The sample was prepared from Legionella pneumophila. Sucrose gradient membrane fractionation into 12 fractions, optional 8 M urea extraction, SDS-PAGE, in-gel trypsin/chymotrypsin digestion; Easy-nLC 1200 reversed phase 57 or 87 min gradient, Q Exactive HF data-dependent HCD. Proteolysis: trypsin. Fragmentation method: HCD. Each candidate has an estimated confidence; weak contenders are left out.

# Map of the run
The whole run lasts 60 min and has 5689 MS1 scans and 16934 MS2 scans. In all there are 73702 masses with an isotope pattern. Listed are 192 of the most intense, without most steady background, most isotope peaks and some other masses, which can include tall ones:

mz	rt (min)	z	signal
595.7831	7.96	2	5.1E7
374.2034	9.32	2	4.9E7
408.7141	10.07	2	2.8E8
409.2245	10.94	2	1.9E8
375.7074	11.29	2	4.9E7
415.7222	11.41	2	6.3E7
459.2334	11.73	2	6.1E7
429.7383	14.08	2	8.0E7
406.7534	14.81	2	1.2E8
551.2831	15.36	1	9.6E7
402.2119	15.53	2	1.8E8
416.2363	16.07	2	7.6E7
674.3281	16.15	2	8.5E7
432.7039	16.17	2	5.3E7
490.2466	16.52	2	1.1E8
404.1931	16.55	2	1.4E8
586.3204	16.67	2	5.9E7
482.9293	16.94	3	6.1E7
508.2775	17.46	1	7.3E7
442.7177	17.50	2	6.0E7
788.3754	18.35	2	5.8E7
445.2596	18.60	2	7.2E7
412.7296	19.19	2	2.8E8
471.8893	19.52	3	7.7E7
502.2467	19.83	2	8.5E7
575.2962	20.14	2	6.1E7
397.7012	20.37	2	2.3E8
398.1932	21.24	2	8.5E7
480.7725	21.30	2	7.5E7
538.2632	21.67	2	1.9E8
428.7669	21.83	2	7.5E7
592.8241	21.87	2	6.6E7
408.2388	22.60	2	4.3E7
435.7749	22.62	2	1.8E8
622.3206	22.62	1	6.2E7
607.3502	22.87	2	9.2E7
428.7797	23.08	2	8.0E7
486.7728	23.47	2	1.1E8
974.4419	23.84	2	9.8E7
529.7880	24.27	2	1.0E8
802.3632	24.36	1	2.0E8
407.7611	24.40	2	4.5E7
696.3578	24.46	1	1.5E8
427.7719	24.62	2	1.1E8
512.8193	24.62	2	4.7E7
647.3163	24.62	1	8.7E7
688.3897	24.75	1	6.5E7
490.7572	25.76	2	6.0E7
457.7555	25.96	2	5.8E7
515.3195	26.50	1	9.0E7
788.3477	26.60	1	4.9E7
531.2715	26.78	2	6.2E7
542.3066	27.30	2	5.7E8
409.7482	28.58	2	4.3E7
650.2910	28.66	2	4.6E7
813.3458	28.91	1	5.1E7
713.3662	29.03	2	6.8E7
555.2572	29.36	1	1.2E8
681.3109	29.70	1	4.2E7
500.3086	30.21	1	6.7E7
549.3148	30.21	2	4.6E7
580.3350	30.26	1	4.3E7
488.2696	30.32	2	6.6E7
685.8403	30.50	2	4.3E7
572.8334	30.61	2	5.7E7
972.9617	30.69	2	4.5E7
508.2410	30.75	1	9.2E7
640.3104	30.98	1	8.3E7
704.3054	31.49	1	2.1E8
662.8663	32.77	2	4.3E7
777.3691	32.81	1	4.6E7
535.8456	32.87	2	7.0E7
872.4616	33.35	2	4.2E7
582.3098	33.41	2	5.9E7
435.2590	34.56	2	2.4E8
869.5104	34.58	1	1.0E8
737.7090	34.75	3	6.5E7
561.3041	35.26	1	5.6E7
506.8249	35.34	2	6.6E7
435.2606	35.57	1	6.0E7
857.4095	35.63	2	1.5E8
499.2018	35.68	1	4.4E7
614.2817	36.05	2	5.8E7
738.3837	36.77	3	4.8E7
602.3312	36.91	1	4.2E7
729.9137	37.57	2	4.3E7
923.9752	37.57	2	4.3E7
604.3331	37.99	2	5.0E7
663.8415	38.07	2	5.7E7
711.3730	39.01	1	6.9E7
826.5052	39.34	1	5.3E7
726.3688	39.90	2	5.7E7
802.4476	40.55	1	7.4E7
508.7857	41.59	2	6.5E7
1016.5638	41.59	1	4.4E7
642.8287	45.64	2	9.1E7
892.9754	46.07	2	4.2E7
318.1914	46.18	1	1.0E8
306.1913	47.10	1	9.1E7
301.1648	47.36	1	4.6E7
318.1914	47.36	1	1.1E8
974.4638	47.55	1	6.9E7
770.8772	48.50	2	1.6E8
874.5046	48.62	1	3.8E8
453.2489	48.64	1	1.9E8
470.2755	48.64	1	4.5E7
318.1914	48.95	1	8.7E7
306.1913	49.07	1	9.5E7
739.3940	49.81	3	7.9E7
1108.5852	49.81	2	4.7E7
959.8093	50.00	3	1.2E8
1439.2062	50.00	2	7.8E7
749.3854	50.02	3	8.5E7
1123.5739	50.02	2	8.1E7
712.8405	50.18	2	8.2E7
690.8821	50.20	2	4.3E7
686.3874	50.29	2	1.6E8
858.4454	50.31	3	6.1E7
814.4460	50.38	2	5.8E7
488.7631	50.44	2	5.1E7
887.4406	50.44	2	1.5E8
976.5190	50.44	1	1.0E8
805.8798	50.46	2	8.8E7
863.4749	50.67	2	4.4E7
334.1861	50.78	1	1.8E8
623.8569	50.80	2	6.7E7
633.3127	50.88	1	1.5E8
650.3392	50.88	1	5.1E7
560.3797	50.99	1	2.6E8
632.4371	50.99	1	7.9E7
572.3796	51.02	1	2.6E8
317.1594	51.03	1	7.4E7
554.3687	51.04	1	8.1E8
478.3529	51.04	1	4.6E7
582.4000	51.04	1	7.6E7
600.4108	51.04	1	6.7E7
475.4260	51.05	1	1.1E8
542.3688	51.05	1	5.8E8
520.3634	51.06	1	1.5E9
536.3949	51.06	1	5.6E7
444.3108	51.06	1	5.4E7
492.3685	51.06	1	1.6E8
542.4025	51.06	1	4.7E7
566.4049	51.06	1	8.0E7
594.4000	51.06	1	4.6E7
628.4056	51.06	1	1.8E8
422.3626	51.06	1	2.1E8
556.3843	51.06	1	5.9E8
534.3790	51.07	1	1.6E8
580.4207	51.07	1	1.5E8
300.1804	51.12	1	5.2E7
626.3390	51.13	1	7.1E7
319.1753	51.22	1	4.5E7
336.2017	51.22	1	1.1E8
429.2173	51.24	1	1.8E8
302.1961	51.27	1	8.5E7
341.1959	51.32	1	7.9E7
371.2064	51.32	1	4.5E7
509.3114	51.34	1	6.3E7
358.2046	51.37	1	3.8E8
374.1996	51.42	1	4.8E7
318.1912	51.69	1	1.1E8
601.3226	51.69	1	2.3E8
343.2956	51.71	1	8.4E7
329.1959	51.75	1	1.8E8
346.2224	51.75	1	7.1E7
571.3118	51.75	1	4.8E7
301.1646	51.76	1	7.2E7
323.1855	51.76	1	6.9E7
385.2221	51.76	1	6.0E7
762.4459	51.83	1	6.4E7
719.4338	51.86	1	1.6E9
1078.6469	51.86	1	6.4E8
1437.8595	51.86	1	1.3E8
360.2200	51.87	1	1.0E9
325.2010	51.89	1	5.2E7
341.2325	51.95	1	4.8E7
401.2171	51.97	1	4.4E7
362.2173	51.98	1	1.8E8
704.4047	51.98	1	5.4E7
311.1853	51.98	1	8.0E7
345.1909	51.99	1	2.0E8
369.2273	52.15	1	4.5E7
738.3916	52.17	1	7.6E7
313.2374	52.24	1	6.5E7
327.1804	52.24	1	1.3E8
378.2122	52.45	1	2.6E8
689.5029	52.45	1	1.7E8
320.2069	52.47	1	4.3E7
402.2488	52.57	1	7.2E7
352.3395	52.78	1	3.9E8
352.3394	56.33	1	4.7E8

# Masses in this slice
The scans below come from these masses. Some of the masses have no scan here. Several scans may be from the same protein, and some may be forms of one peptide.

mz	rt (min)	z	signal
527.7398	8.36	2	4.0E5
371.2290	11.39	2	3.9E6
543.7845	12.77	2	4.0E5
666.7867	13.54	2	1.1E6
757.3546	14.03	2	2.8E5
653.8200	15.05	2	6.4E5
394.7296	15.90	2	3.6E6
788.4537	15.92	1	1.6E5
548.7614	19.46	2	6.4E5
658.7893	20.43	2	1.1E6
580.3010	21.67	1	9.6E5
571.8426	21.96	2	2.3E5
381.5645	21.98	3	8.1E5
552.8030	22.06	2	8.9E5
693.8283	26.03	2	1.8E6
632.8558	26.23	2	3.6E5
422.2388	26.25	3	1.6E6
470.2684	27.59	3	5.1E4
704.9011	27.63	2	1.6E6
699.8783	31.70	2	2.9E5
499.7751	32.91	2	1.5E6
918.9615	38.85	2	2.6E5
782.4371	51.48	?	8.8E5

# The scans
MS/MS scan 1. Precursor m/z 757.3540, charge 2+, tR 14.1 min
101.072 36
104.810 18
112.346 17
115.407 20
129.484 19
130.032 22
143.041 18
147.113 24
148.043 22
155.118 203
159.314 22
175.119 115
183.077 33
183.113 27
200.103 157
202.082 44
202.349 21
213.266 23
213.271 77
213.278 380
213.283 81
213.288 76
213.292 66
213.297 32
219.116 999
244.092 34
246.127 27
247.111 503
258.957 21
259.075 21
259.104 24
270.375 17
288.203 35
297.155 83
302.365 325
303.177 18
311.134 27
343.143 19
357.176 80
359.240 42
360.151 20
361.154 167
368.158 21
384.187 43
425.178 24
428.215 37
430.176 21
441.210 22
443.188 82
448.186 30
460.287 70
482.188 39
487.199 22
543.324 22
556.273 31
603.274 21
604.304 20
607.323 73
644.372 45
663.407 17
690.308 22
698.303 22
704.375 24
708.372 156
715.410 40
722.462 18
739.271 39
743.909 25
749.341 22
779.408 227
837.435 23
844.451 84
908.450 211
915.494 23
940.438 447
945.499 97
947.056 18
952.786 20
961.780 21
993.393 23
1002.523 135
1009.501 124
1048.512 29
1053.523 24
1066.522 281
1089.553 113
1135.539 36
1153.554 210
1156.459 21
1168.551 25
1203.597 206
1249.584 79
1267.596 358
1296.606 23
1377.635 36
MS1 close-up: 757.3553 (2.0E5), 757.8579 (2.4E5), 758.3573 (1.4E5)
Rank 1: M[Oxidation]VNSGTEATM[Oxidation]TAIR, probability 0.99
Source protein: Glutamate-1-semialdehyde 2,1-aminomutase (hemL, Q5ZVA6)
Annotated peaks: 175.119 y1+; 183.113 b2-CH4SO+; 202.082 int NS; 219.116 a2+; 247.111 b2+; 259.104 int NSG; 288.203 y2+; 297.155 b3-CH4SO+; 343.143 b3-H2O+; 359.240 y3+; 360.151 int NSGT; 361.154 b3+; 384.187 b4-CH4SO+; 430.176 b4-H2O+; 441.210 b5-CH4SO+; 448.186 b4+; 460.287 y4+; 487.199 b5-H2O+; 543.324 y5-CH4SO+; 607.323 y5+; 644.372 y6-CH4SO+; 708.372 y6+; 715.410 y7-CH4SO+; 779.408 y7+; 844.451 y8-CH4SO+; 908.450 y8+; 945.499 y9-CH4SO+; 1002.523 y10-CH4SO+; 1009.501 y9+; 1048.512 y10-H2O+; 1066.522 y10+; 1089.553 y11-CH4SO+; 1135.539 y11-H2O+; 1153.554 y11+; 1203.597 y12-CH4SO+; 1249.584 y12-H2O+; 1267.596 y12+

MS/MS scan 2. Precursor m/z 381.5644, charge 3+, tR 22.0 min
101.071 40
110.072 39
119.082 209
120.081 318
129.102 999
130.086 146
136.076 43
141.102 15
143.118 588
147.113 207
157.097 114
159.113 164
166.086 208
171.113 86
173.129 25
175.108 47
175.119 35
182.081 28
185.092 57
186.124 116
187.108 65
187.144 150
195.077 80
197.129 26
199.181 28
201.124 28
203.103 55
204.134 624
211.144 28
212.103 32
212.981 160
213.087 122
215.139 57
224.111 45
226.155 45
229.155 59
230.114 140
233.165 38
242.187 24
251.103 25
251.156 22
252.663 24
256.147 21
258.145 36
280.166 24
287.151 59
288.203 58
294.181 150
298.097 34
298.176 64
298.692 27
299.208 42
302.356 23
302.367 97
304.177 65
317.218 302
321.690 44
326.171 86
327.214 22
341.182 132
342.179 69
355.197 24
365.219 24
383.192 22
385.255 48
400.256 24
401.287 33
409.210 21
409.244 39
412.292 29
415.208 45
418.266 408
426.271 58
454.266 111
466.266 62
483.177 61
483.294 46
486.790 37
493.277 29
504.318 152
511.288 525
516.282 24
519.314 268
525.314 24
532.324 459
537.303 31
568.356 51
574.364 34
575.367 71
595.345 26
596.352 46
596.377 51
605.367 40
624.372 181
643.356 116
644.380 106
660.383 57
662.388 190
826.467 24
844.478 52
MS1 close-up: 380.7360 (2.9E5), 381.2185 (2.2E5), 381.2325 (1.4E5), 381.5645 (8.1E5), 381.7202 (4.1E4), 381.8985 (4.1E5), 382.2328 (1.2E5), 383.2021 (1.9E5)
Rank 1: GIKPDITTLGK, probability 0.99
Source protein: Glutamate-1-semialdehyde 2,1-aminomutase (hemL, Q5ZVA6)
Annotated peaks: 129.102 y1-H2O+; 130.086 y1-NH3+; 141.102 b3-H2O++; 143.118 a2+; 147.113 y1+; 159.113 y3++; 171.113 b2+; 186.124 y2-H2O+; 187.108 y2-NH3+; 201.124 y4-NH3++; 204.134 y2+; 251.156 y5-H2O++; 256.147 b5++; 299.208 b3+; 304.177 b6-NH3++; 317.218 y3+; 326.171 int PDI; 341.182 int KPD; 400.256 y4-H2O+; 418.266 y4+; 454.266 int IKPD; 483.294 a5+; 486.790 y9++; 493.277 b5-H2O+; 511.288 b5+; 519.314 y5+; 596.377 a6+; 624.372 b6+; 826.467 b8+; 844.478 y8+

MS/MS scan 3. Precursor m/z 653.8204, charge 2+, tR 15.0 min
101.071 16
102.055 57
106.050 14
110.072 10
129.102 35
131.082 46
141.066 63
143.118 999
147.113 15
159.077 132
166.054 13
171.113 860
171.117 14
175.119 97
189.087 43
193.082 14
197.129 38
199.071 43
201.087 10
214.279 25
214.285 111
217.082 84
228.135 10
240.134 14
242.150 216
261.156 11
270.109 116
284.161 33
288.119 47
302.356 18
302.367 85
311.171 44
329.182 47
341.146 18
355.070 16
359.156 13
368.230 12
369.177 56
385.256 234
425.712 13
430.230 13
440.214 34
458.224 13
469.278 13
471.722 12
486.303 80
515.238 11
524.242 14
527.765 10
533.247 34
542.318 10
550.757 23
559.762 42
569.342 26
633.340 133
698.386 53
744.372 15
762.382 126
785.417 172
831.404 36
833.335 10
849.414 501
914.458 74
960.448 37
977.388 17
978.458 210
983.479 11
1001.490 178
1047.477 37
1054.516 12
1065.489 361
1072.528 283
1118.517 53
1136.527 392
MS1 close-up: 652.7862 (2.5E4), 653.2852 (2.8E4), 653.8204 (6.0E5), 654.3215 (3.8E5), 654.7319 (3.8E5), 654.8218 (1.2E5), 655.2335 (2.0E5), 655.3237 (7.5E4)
Rank 1: AVASESQ[Deamidated]M[Oxidation]TPLR, probability 0.99
Source protein: Ancillary SecYEG translocon subunit (NCTC12000_01670, A0A378K431)
Annotated peaks: 102.055 E immonium; 131.082 int AS-CO; 141.066 int AS-H2O; 143.118 a2+; 159.077 int AS; 171.113 b2+; 175.119 y1+; 189.087 int SE-CO; 199.071 int SE-H2O; 217.082 int SE; 242.150 b3+; 270.109 int ASE-H2O; 288.119 int ASE; 311.171 b4-H2O+; 329.182 b4+; 368.230 y3-NH3+; 385.256 y3+; 430.230 a5+; 440.214 b5-H2O+; 458.224 b5+; 469.278 y4-NH3+; 486.303 y4+; 524.242 y9-H2O++; 533.247 y9++; 559.762 y10-H2O++; 569.342 y5-CH4SO+; 633.340 y5+; 698.386 y6-CH4SO+; 744.372 y6-H2O+; 762.382 y6+; 785.417 y7-CH4SO+; 831.404 y7-H2O+; 849.414 y7+; 914.458 y8-CH4SO+; 960.448 y8-H2O+; 978.458 y8+; 1001.490 y9-CH4SO+; 1047.477 y9-H2O+; 1065.489 y9+; 1072.528 y10-CH4SO+; 1118.517 y10-H2O+; 1136.527 y10+

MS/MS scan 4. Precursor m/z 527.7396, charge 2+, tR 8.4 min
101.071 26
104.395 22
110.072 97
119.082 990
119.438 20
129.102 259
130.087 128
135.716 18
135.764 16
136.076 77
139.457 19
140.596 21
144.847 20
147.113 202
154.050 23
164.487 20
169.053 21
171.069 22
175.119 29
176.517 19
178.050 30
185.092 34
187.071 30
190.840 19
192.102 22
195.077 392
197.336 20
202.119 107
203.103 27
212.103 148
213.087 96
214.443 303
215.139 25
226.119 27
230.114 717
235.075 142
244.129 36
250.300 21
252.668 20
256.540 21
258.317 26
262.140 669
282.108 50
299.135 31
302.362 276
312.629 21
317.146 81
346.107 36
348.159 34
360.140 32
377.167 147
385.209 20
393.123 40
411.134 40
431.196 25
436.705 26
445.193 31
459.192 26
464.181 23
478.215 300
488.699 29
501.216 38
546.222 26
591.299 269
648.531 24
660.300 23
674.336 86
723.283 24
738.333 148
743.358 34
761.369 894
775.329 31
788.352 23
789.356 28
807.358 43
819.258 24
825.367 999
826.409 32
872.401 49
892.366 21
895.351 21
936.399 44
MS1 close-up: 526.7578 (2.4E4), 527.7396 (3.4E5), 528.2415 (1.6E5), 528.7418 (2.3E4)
Rank 1: TQSM[Oxidation]ITDDK, probability 0.99
Source protein: Ancillary SecYEG translocon subunit (NCTC12000_01670, A0A378K431)
Annotated peaks: 101.071 Q immonium; 129.102 y1-H2O+; 130.087 y1-NH3+; 147.113 y1+; 202.119 a2+; 212.103 b2-H2O+; 213.087 b2-NH3+; 215.139 int IT; 230.114 b2+; 235.075 int SM[Oxidation]; 244.129 y2-H2O+; 262.140 y2+; 299.135 b3-H2O+; 317.146 b3+; 348.159 int SM[Oxidation]I; 360.140 y3-NH3+; 377.167 y3+; 445.193 int ITDD; 464.181 b4+; 478.215 y4+; 591.299 y5+; 660.300 b6-H2O+; 674.336 y6-CH4SO+; 738.333 y6+; 761.369 y7-CH4SO+; 775.329 b7-H2O+; 807.358 y7-H2O+; 825.367 y7+; 936.399 y8-NH3+

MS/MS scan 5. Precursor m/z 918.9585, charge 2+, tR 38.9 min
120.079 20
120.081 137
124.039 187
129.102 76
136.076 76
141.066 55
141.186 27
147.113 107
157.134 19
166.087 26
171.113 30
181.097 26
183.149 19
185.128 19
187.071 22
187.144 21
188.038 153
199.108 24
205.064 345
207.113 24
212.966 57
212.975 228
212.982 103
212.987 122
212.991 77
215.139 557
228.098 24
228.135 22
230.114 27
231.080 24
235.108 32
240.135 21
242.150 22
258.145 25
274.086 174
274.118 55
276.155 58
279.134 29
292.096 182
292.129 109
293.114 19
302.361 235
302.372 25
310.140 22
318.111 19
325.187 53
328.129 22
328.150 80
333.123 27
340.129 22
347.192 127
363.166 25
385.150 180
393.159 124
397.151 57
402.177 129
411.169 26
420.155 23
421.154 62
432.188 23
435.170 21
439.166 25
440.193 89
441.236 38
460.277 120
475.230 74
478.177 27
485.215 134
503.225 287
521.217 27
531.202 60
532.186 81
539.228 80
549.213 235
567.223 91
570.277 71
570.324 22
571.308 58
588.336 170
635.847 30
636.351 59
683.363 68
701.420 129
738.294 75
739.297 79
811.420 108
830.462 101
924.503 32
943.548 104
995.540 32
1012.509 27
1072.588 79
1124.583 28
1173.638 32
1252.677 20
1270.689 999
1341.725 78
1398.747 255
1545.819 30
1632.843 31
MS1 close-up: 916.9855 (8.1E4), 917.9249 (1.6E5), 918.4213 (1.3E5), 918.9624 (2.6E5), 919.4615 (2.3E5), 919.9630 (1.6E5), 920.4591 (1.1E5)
Rank 1: GM[Oxidation]SFGAPTELEIQLAEK, probability 0.99
Source protein: Glutamate-1-semialdehyde 2,1-aminomutase (hemL, Q5ZVA6)
Annotated peaks: 120.081 F immonium; 129.102 y1-H2O+; 141.066 b2-CH4SO+; 147.113 y1+; 157.134 int LA-CO; 171.113 int PT-CO; 181.097 int PT-H2O; 185.128 int LA; 199.108 int PT; 205.064 b2+; 207.113 int SF-CO; 228.098 b3-CH4SO+; 235.108 int SF; 242.150 int IQ; 258.145 y2-H2O+; 274.086 b3-H2O+; 274.118 int SFG-H2O; 276.155 y2+; 292.096 b3+; 292.129 int SFG; 310.140 int PTE-H2O; 328.150 int PTE; 347.192 y3+; 363.166 int SFGA; 411.169 a4+; 421.154 b4-H2O+; 432.188 b5-CH4SO+; 439.166 b4+; 441.236 int PTEL; 460.277 y4+; 478.177 b5-H2O+; 503.225 b6-CH4SO+; 539.228 a6+; 549.213 b6-H2O+; 567.223 b6+; 570.277 int PTELE; 570.324 y5-H2O+; 571.308 y5-NH3+; 588.336 y5+; 635.847 y11++; 683.363 int PTELEI; 701.420 y6+; 830.462 y7+; 943.548 y8+; 1072.588 y9+; 1173.638 y10+; 1252.677 y11-H2O+; 1270.689 y11+; 1341.725 y12+; 1398.747 y13+; 1545.819 y14+; 1632.843 y15+

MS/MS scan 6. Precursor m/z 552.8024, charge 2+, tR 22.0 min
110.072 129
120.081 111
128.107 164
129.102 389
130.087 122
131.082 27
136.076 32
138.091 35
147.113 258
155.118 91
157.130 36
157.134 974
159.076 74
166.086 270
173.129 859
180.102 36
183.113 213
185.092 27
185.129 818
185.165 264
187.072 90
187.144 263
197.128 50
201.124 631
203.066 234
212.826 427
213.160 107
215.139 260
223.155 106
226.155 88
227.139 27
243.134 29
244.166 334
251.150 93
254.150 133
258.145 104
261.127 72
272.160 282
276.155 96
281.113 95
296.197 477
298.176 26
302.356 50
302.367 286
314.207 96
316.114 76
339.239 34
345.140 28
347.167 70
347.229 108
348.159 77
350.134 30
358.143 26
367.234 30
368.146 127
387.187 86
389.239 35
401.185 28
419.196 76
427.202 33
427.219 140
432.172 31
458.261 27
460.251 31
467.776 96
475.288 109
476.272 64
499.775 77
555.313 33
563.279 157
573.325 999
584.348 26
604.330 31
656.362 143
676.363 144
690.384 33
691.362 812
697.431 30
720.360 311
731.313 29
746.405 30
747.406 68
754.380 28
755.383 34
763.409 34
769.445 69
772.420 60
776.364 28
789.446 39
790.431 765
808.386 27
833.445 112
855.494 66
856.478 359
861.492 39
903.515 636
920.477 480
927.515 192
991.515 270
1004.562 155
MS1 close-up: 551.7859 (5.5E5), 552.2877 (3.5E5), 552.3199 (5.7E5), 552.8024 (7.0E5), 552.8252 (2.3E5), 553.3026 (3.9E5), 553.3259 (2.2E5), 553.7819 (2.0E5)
Rank 1: IASLM[Oxidation]PSIEK, probability 0.99
Source protein: Glutamate-1-semialdehyde 2,1-aminomutase (hemL, Q5ZVA6)
Annotated peaks: 129.102 y1-H2O+; 130.087 y1-NH3+; 147.113 y1+; 157.134 a2+; 185.129 b2+; 244.166 a3+; 254.150 b3-H2O+; 258.145 y2-H2O+; 272.160 b3+; 276.155 y2+; 298.176 int PSI; 348.159 int SLM[Oxidation]; 367.234 b4-H2O+; 389.239 y3+; 419.196 int ASLM[Oxidation]; 427.219 int PSIE; 458.261 y4-H2O+; 476.272 y4+; 555.313 y5-H2O+; 573.325 y5+; 656.362 y6-CH4SO+; 720.360 y6+; 769.445 y7-CH4SO+; 833.445 y7+; 856.478 y8-CH4SO+; 920.477 y8+; 927.515 y9-CH4SO+; 991.515 y9+
Probably co-isolated: VTIVSEQSLK, 2+, precursor 552.32. Ions: 201.124 b2+; 314.207 b3+; 347.229 y3+; 475.288 y4+; 604.330 y5+; 691.362 y6+; 790.431 y7+; 903.515 y8+; 1004.562 y9+

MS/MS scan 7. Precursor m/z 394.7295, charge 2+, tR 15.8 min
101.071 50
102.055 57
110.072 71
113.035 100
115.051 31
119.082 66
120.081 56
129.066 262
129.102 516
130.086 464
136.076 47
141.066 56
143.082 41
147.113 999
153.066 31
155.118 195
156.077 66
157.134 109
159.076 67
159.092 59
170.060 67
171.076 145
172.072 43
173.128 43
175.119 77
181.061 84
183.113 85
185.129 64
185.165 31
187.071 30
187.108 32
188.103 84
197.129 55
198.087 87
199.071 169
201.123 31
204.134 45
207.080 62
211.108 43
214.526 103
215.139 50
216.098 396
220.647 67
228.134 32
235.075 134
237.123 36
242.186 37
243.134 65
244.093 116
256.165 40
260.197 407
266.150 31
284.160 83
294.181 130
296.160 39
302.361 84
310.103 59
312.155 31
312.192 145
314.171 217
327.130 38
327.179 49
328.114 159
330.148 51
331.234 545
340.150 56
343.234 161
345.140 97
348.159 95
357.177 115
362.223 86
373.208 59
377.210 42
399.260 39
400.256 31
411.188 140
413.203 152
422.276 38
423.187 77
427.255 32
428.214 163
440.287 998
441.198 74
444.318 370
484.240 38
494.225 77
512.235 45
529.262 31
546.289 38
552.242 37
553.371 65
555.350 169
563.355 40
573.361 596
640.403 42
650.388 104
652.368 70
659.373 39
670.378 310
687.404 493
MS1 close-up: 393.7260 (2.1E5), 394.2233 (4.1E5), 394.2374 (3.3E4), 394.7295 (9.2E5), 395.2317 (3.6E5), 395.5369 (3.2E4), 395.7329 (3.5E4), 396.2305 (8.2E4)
Rank 1: TNELAIK, probability 0.99
Source protein: Ancillary SecYEG translocon subunit (NCTC12000_01670, A0A378K431)
Annotated peaks: 102.055 E immonium; 129.102 y1-H2O+; 130.086 y1-NH3+; 147.113 y1+; 157.134 int LA-CO; 185.129 int LA; 188.103 a2+; 198.087 b2-H2O+; 199.071 b2-NH3+; 215.139 int EL-CO; 216.098 b2+; 242.186 y2-H2O+; 243.134 int EL; 244.093 int NE; 260.197 y2+; 296.160 int ELA-H2O; 314.171 int ELA; 327.130 b3-H2O+; 328.114 b3-NH3+; 331.234 y3+; 345.140 b3+; 357.177 int NEL; 427.255 int ELAI; 428.214 int NELA; 441.198 b4-NH3+; 444.318 y4+; 512.235 b5-NH3+; 529.262 b5+; 555.350 y5-H2O+; 573.361 y5+; 670.378 y6-NH3+; 687.404 y6+

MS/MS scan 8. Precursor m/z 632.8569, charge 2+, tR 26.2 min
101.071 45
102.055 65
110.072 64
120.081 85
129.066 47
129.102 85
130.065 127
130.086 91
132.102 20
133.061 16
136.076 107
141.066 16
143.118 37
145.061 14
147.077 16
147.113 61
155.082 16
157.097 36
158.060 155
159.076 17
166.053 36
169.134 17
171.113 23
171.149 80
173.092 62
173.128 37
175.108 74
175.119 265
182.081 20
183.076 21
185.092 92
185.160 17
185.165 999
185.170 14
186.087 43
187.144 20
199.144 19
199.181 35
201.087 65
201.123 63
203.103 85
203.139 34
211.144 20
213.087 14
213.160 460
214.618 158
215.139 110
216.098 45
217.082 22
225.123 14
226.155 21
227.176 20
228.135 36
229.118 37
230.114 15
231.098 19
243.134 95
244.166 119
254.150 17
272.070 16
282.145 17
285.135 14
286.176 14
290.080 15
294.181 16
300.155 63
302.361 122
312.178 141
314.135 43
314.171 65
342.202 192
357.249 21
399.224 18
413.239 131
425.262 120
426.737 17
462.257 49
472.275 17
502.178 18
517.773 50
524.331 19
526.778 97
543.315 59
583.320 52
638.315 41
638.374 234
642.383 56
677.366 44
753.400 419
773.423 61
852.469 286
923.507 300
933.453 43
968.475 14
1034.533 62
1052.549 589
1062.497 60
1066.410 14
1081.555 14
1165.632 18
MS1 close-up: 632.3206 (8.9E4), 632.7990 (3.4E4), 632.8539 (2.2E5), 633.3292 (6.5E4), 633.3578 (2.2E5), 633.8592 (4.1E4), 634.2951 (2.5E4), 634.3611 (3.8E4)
Rank 1: VIEAVDNVLHR, probability 0.99
Source protein: Glutamate-1-semialdehyde 2,1-aminomutase (hemL, Q5ZVA6)
Annotated peaks: 102.055 E immonium; 110.072 H immonium; 143.118 int AV-CO; 171.113 int AV; 173.092 int EA-CO; 175.119 y1+; 183.076 int EA-H2O; 185.165 a2+; 201.087 int EA; 213.160 b2+; 215.139 int IE-CO; 225.123 int IE-H2O; 243.134 int IE; 282.145 int EAV-H2O; 300.155 int EAV; 312.178 y2+; 314.171 int IEA; 342.202 b3+; 413.239 b4+; 425.262 y3+; 426.737 y7++; 462.257 y8++; 517.773 y9-H2O++; 524.331 y4+; 526.778 y9++; 583.320 y10++; 638.374 y5+; 753.400 y6+; 852.469 y7+; 923.507 y8+; 1034.533 y9-H2O+; 1052.549 y9+; 1165.632 y10+

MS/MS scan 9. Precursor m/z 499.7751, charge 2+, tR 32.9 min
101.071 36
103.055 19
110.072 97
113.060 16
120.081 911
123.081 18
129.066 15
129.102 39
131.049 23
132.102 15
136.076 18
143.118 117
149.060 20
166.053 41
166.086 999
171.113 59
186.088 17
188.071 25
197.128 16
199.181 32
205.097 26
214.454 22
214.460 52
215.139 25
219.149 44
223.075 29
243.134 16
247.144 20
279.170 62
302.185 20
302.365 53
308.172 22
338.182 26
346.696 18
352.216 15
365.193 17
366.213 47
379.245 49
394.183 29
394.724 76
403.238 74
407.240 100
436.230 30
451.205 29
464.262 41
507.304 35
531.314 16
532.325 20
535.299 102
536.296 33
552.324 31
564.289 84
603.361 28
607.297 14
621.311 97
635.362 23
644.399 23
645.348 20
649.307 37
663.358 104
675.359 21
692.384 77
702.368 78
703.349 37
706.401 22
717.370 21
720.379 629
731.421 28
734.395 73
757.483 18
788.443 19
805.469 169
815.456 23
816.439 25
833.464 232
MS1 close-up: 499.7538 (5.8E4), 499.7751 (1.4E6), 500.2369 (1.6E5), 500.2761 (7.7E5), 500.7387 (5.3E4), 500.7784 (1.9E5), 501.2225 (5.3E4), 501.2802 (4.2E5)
Rank 1: VGLHGAQGLF, probability 0.99
Source protein: Glutamate-1-semialdehyde 2,1-aminomutase (hemL, Q5ZVA6)
Annotated peaks: 101.071 Q immonium; 110.072 H immonium; 120.081 F immonium; 129.066 int GA; 129.102 a2+; 143.118 int GL-CO; 166.086 y1+; 171.113 int GL; 186.088 int QG; 279.170 y2+; 308.172 int GLH; 365.193 int GLHG; 379.245 a4+; 394.183 int HGAQ; 407.240 b4+; 464.262 b5+; 507.304 a6+; 535.299 b6+; 635.362 a7+; 645.348 b7-H2O+; 663.358 b7+; 692.384 a8+; 702.368 b8-H2O+; 703.349 b8-NH3+; 720.379 b8+; 805.469 a9+; 815.456 b9-H2O+; 816.439 b9-NH3+; 833.464 b9+

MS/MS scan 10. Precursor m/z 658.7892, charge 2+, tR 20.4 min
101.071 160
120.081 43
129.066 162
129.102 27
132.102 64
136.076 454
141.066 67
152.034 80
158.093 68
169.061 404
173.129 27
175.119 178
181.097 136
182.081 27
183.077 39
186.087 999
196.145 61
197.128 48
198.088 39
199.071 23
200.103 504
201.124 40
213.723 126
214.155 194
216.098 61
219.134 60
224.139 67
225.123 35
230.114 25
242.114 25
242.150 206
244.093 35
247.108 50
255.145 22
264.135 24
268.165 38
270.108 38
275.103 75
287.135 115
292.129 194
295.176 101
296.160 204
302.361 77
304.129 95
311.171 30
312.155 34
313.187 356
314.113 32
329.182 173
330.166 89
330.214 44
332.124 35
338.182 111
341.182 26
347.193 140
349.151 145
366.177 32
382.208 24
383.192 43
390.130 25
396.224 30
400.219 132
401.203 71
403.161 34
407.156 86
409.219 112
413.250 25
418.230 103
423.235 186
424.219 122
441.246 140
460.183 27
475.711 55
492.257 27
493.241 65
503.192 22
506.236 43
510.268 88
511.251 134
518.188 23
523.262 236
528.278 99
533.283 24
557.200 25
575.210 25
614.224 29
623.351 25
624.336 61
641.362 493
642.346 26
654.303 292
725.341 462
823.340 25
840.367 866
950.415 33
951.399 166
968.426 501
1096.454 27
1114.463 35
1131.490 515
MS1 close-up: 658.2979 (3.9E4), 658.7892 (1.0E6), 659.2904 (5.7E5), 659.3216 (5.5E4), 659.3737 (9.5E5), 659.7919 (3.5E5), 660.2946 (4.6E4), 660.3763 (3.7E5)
Rank 1: GQYQDAMNAYR, probability 0.99
Source protein: Ancillary SecYEG translocon subunit (NCTC12000_01670, A0A378K431)
Annotated peaks: 101.071 Q immonium; 136.076 Y immonium; 158.093 a2+; 169.061 b2-NH3+; 175.119 y1+; 186.087 b2+; 216.098 int QD-CO; 244.093 int QD; 264.135 int QY-CO; 292.129 int QY; 332.124 b3-NH3+; 338.182 y2+; 349.151 b3+; 407.156 int YQD; 409.219 y3+; 460.183 b4-NH3+; 475.711 y8-H2O++; 506.236 y4-NH3+; 523.262 y4+; 575.210 b5-NH3+; 654.303 y5+; 725.341 y6+; 823.340 y7-NH3+; 840.367 y7+; 950.415 y8-H2O+; 951.399 y8-NH3+; 968.426 y8+; 1114.463 y9-NH3+; 1131.490 y9+

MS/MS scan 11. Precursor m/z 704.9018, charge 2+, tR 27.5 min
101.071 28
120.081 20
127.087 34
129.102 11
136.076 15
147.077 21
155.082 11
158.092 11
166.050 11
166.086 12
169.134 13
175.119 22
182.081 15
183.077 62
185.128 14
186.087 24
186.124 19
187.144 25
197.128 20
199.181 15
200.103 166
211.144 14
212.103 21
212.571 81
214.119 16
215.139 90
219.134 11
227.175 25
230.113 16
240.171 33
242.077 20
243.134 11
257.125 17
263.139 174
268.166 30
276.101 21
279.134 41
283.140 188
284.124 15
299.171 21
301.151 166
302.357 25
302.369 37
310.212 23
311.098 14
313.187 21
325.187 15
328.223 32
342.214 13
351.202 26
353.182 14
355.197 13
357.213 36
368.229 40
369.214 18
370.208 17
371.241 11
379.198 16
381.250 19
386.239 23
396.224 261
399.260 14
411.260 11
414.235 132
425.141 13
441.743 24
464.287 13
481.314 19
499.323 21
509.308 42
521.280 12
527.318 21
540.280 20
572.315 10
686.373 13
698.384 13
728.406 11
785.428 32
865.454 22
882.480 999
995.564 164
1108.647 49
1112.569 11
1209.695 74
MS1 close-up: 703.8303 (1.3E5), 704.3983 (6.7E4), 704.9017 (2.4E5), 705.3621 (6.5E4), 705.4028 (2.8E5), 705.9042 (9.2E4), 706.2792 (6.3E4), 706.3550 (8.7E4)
Rank 1: AQTIIPGGVNSPVR, probability 0.99
Source protein: Glutamate-1-semialdehyde 2,1-aminomutase (hemL, Q5ZVA6)
Annotated peaks: 101.071 Q immonium; 127.087 int PG-CO; 155.082 int PG; 158.092 y1-NH3+; 169.134 int PV-CO; 175.119 y1+; 183.077 b2-NH3+; 186.124 int VN-CO; 187.144 int TI-CO; 197.128 int PV; 199.181 int II-CO; 200.103 b2+; 211.144 int IP; 212.103 int PGG; 214.119 int VN; 215.139 int TI; 227.175 int II; 230.113 int QT; 268.166 int IPG; 283.140 b3-H2O+; 284.124 b3-NH3+; 301.151 b3+; 310.212 int TII-H2O; 325.187 int IPGG; 328.223 int TII; 371.241 y3+; 381.250 int IIPG; 386.239 a4+; 396.224 b4-H2O+; 414.235 b4+; 441.743 y9++; 499.323 a5+; 509.308 b5-H2O+; 527.318 b5+; 572.315 y5+; 728.406 y7+; 785.428 y8+; 865.454 y9-NH3+; 882.480 y9+; 995.564 y10+; 1108.647 y11+; 1209.695 y12+

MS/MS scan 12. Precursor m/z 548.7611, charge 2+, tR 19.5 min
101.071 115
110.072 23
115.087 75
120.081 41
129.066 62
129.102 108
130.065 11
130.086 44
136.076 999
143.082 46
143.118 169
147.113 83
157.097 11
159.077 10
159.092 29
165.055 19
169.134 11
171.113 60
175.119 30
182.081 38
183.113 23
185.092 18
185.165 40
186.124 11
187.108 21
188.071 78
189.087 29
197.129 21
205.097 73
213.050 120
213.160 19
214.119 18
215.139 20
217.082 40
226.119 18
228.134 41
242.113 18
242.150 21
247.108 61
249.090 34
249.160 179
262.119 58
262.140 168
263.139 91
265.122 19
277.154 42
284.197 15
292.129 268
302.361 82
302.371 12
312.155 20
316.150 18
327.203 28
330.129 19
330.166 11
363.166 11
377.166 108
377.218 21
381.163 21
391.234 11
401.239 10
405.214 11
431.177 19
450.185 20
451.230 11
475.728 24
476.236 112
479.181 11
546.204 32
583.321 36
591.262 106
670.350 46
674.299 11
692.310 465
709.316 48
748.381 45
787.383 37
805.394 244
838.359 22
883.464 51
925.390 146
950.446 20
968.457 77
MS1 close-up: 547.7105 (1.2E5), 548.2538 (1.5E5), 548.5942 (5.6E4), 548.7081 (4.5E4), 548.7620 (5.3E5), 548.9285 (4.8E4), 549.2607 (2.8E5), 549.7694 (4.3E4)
Rank 1: GAYLTDVDDK, probability 0.99
Source protein: Glutamate-1-semialdehyde 2,1-aminomutase (hemL, Q5ZVA6)
Annotated peaks: 101.071 a2+; 129.066 b2+; 129.102 y1-H2O+; 130.086 y1-NH3+; 136.076 Y immonium; 147.113 y1+; 189.087 int TD-CO; 197.129 int LT-H2O; 215.139 int LT; 217.082 int TD; 249.160 int YL-CO; 262.140 y2+; 277.154 int YL; 292.129 b3+; 312.155 int LTD-H2O; 316.150 int TDV; 330.129 int DVD; 330.166 int LTD; 377.166 y3+; 377.218 a4+; 405.214 b4+; 431.177 int TDVD; 475.728 y8-H2O++; 476.236 y4+; 591.262 y5+; 674.299 y6-H2O+; 692.310 y6+; 787.383 y7-H2O+; 805.394 y7+; 950.446 y8-H2O+; 968.457 y8+

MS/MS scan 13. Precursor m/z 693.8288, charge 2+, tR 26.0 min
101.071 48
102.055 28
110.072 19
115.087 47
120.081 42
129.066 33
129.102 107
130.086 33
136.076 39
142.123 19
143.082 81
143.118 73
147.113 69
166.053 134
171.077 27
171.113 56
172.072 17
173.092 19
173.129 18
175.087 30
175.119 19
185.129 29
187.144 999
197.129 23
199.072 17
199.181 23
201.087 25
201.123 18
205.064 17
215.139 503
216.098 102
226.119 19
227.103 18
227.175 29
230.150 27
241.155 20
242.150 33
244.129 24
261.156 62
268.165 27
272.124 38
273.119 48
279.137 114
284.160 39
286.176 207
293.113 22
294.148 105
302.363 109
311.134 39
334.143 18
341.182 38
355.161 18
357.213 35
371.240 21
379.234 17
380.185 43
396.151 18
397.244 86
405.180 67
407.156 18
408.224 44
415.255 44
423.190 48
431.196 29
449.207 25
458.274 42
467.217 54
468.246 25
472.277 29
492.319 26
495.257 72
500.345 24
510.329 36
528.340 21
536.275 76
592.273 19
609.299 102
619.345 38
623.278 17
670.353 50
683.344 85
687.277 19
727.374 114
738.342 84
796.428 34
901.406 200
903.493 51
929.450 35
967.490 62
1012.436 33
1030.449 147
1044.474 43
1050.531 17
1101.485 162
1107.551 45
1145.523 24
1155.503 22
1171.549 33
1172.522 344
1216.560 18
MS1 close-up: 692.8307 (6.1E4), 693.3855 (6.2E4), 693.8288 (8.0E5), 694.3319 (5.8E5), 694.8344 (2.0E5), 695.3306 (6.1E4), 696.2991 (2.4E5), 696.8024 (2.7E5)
Rank 1: TNGM[Oxidation]GNLFLEM[Oxidation]K, probability 0.90
Source protein: Ancillary SecYEG translocon subunit (NCTC12000_01670, A0A378K431)
Annotated peaks: 102.055 E immonium; 120.081 F immonium; 129.102 y1-H2O+; 130.086 y1-NH3+; 147.113 y1+; 199.072 b2-NH3+; 216.098 b2+; 230.150 y2-CH4SO+; 273.119 b3+; 294.148 y2+; 405.180 y3-H2O+; 423.190 y3+; 472.277 y4-CH4SO+; 536.275 y4+; 619.345 y5-CH4SO+; 683.344 y5+; 687.277 b7-NH3+; 796.428 y6+; 903.493 y8-CH4SO+; 967.490 y8+; 1050.531 y9-CH4SO+; 1107.551 y10-CH4SO+; 1171.549 y10+

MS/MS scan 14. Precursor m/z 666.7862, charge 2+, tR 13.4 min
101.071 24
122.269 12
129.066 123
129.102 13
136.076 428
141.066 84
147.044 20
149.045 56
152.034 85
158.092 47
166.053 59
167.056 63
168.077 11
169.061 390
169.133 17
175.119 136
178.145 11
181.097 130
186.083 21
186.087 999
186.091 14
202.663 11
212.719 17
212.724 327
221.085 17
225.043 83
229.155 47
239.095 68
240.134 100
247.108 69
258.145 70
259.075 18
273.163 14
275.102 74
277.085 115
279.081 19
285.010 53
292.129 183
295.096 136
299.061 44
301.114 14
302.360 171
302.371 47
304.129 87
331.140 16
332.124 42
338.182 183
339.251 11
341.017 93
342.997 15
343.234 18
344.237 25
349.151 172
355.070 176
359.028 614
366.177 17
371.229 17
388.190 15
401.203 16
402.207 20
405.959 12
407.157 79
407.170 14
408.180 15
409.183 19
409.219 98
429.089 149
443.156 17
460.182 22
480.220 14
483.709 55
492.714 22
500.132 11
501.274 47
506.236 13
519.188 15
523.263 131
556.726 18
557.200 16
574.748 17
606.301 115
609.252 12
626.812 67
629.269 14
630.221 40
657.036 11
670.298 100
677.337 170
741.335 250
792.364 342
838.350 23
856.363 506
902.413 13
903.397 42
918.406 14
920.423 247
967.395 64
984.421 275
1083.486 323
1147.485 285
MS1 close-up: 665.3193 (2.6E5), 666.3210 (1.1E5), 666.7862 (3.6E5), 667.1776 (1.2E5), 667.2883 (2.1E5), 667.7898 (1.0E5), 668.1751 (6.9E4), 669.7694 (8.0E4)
Relative to scan 10, this peptide measures about 15.99 Da heavier. Recurring here: that scan's b2+, b3+, y1+, y2+, y3+ and y4+. Shifted by that mass: that scan's y5+ to 670.298, y6+ to 741.335, y7+ to 856.363, y8+ to 984.421, y9+ to 1147.485.
Rank 1: GQYQDAM[Oxidation]NAYR, probability 0.99
Source protein: Ancillary SecYEG translocon subunit (NCTC12000_01670, A0A378K431)
Annotated peaks: 101.071 Q immonium; 136.076 Y immonium; 158.092 a2+; 168.077 b2-H2O+; 169.061 b2-NH3+; 175.119 y1+; 186.087 b2+; 292.129 int QY; 331.140 b3-H2O+; 332.124 b3-NH3+; 338.182 y2+; 349.151 b3+; 407.157 int YQD; 409.219 y3+; 460.182 b4-NH3+; 483.709 y8-H2O++; 492.714 y8++; 506.236 y4-NH3+; 523.263 y4+; 606.301 y5-CH4SO+; 629.269 y10-H2O++; 670.298 y5+; 677.337 y6-CH4SO+; 741.335 y6+; 792.364 y7-CH4SO+; 838.350 y7-H2O+; 856.363 y7+; 920.423 y8-CH4SO+; 967.395 y8-NH3+; 984.421 y8+; 1083.486 y9-CH4SO+; 1147.485 y9+

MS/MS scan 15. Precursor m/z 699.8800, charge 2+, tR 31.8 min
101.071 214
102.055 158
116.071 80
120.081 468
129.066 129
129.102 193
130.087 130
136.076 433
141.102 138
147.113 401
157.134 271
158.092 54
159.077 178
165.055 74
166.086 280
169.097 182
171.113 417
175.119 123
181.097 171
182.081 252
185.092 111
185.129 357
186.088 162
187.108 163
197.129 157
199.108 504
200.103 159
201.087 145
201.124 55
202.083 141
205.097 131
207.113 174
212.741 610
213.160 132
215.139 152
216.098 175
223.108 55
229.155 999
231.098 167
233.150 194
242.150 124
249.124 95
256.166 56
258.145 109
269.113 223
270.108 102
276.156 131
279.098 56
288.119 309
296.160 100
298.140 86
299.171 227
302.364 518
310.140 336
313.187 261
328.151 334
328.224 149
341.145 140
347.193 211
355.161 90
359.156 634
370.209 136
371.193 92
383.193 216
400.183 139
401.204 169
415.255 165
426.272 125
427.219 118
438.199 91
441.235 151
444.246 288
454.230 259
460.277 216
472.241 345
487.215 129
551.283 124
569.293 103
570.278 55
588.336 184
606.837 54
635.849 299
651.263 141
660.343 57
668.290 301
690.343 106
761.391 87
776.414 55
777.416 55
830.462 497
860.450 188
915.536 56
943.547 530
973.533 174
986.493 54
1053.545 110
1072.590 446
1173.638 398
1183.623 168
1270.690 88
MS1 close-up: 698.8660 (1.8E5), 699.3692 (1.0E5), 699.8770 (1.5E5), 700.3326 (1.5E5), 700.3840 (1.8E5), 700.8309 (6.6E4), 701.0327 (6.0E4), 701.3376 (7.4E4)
Relative to scan 5, the neutral mass is about 438.16 Da lighter. Shared peaks include that scan's y4+, y5+, y7+, y8+, y9+, y10+, y11+ and y11++. Moved by the same mass: scan 5's b6+ to 129.066 (b2+ here).
Rank 1: GAPTELEIQLAEK, probability 0.99
Source protein: Glutamate-1-semialdehyde 2,1-aminomutase (hemL, Q5ZVA6)
Annotated peaks: 101.071 a2+; 102.055 E immonium; 129.066 b2+; 129.102 y1-H2O+; 130.087 y1-NH3+; 147.113 y1+; 258.145 y2-H2O+; 276.156 y2+; 310.140 int PTE-H2O; 313.187 int QLA; 328.151 int PTE; 347.193 y3+; 371.193 int EIQ; 426.272 int IQLA; 438.199 b5-H2O+; 441.235 int PTEL; 460.277 y4+; 551.283 b6-H2O+; 569.293 b6+; 570.278 int PTELE; 588.336 y5+; 635.849 y11++; 830.462 y7+; 943.547 y8+; 1072.590 y9+; 1173.638 y10+; 1270.690 y11+

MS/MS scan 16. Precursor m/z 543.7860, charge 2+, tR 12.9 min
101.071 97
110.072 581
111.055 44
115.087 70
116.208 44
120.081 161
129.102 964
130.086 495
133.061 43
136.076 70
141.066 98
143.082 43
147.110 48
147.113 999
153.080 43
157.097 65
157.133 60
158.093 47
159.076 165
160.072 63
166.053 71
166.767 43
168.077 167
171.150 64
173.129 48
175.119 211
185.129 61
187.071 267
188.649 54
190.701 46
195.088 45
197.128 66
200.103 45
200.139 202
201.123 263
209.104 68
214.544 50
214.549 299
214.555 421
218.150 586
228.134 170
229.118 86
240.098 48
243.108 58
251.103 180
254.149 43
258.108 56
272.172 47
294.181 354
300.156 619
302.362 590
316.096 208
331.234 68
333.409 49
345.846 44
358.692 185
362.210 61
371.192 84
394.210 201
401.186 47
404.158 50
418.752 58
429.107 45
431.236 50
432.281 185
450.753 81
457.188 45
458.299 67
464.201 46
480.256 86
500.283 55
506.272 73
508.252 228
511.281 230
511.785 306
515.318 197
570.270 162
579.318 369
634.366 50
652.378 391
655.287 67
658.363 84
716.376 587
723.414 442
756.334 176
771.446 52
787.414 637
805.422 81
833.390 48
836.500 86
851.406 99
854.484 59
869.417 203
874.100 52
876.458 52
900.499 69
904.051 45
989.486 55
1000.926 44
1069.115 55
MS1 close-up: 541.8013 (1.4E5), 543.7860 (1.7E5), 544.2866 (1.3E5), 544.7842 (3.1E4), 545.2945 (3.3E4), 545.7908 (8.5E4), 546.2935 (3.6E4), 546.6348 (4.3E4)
Rank 1: ADIAHM[Oxidation]TLAK, probability 0.99
Source protein: Ancillary SecYEG translocon subunit (NCTC12000_01670, A0A378K431)
Annotated peaks: 110.072 H immonium; 129.102 y1-H2O+; 130.086 y1-NH3+; 147.113 y1+; 157.133 int IA-CO; 159.076 a2+; 185.129 int IA; 187.071 b2+; 200.139 y2-H2O+; 201.123 y2-NH3+; 209.104 int AH; 218.150 y2+; 229.118 int DI; 300.156 b3+; 331.234 y3+; 358.692 y6++; 362.210 y7-CH4SO++; 371.192 b4+; 394.210 y7++; 418.752 y8-CH4SO++; 432.281 y4+; 450.753 y8++; 457.188 int AHM[Oxidation]T; 480.256 a5+; 508.252 b5+; 511.785 prec-CH4SO++; 515.318 y5-CH4SO+; 579.318 y5+; 652.378 y6-CH4SO+; 655.287 b6+; 716.376 y6+; 723.414 y7-CH4SO+; 756.334 b7+; 787.414 y7+; 805.422 b8-CH4SO+; 836.500 y8-CH4SO+; 851.406 b8-H2O+; 869.417 b8+; 876.458 b9-CH4SO+; 900.499 y8+

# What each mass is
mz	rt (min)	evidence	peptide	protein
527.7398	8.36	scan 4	TQSM[Oxidation]ITDDK	Ancillary SecYEG translocon subunit (A0A378K431)
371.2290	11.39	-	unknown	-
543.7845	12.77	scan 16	ADIAHM[Oxidation]TLAK	Ancillary SecYEG translocon subunit (A0A378K431)
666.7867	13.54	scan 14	GQYQDAM[Oxidation]NAYR	Ancillary SecYEG translocon subunit (A0A378K431)
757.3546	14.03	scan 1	M[Oxidation]VNSGTEATM[Oxidation]TAIR	hemL
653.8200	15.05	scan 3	AVASESQ[Deamidated]M[Oxidation]TPLR	Ancillary SecYEG translocon subunit (A0A378K431)
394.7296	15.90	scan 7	TNELAIK	Ancillary SecYEG translocon subunit (A0A378K431)
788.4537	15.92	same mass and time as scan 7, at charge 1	TNELAIK	Ancillary SecYEG translocon subunit (A0A378K431)
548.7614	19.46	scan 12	GAYLTDVDDK	hemL
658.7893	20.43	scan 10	GQYQDAMNAYR	Ancillary SecYEG translocon subunit (A0A378K431)
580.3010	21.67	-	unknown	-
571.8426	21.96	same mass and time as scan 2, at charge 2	GIKPDITTLGK	hemL
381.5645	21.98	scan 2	GIKPDITTLGK	hemL
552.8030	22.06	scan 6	IASLM[Oxidation]PSIEK	hemL
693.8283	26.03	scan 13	TNGM[Oxidation]GNLFLEM[Oxidation]K	Ancillary SecYEG translocon subunit (A0A378K431)
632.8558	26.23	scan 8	VIEAVDNVLHR	hemL
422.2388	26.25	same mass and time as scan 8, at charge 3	VIEAVDNVLHR	hemL
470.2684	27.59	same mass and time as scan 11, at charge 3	AQTIIPGGVNSPVR	hemL
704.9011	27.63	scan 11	AQTIIPGGVNSPVR	hemL
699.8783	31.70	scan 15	GAPTELEIQLAEK	hemL
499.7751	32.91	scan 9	VGLHGAQGLF	hemL
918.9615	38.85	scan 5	GM[Oxidation]SFGAPTELEIQLAEK	hemL
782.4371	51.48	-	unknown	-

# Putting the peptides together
- Scans 1, 2, 5, 6, 8, 9, 11, 12 and 15: 9 peptides of Glutamate-1-semialdehyde 2,1-aminomutase (hemL, Q5ZVA6). These scans cover residues 11-24, 41-50, 71-108, 111-124 and 245-265 of its 429 residues.
- Scans 3, 4, 7, 10, 13, 14 and 16: 6 peptides of Ancillary SecYEG translocon subunit (NCTC12000_01670, A0A378K431). These scans cover residues 89-98, 115-126, 174-184 and 192-219 of its 224 residues.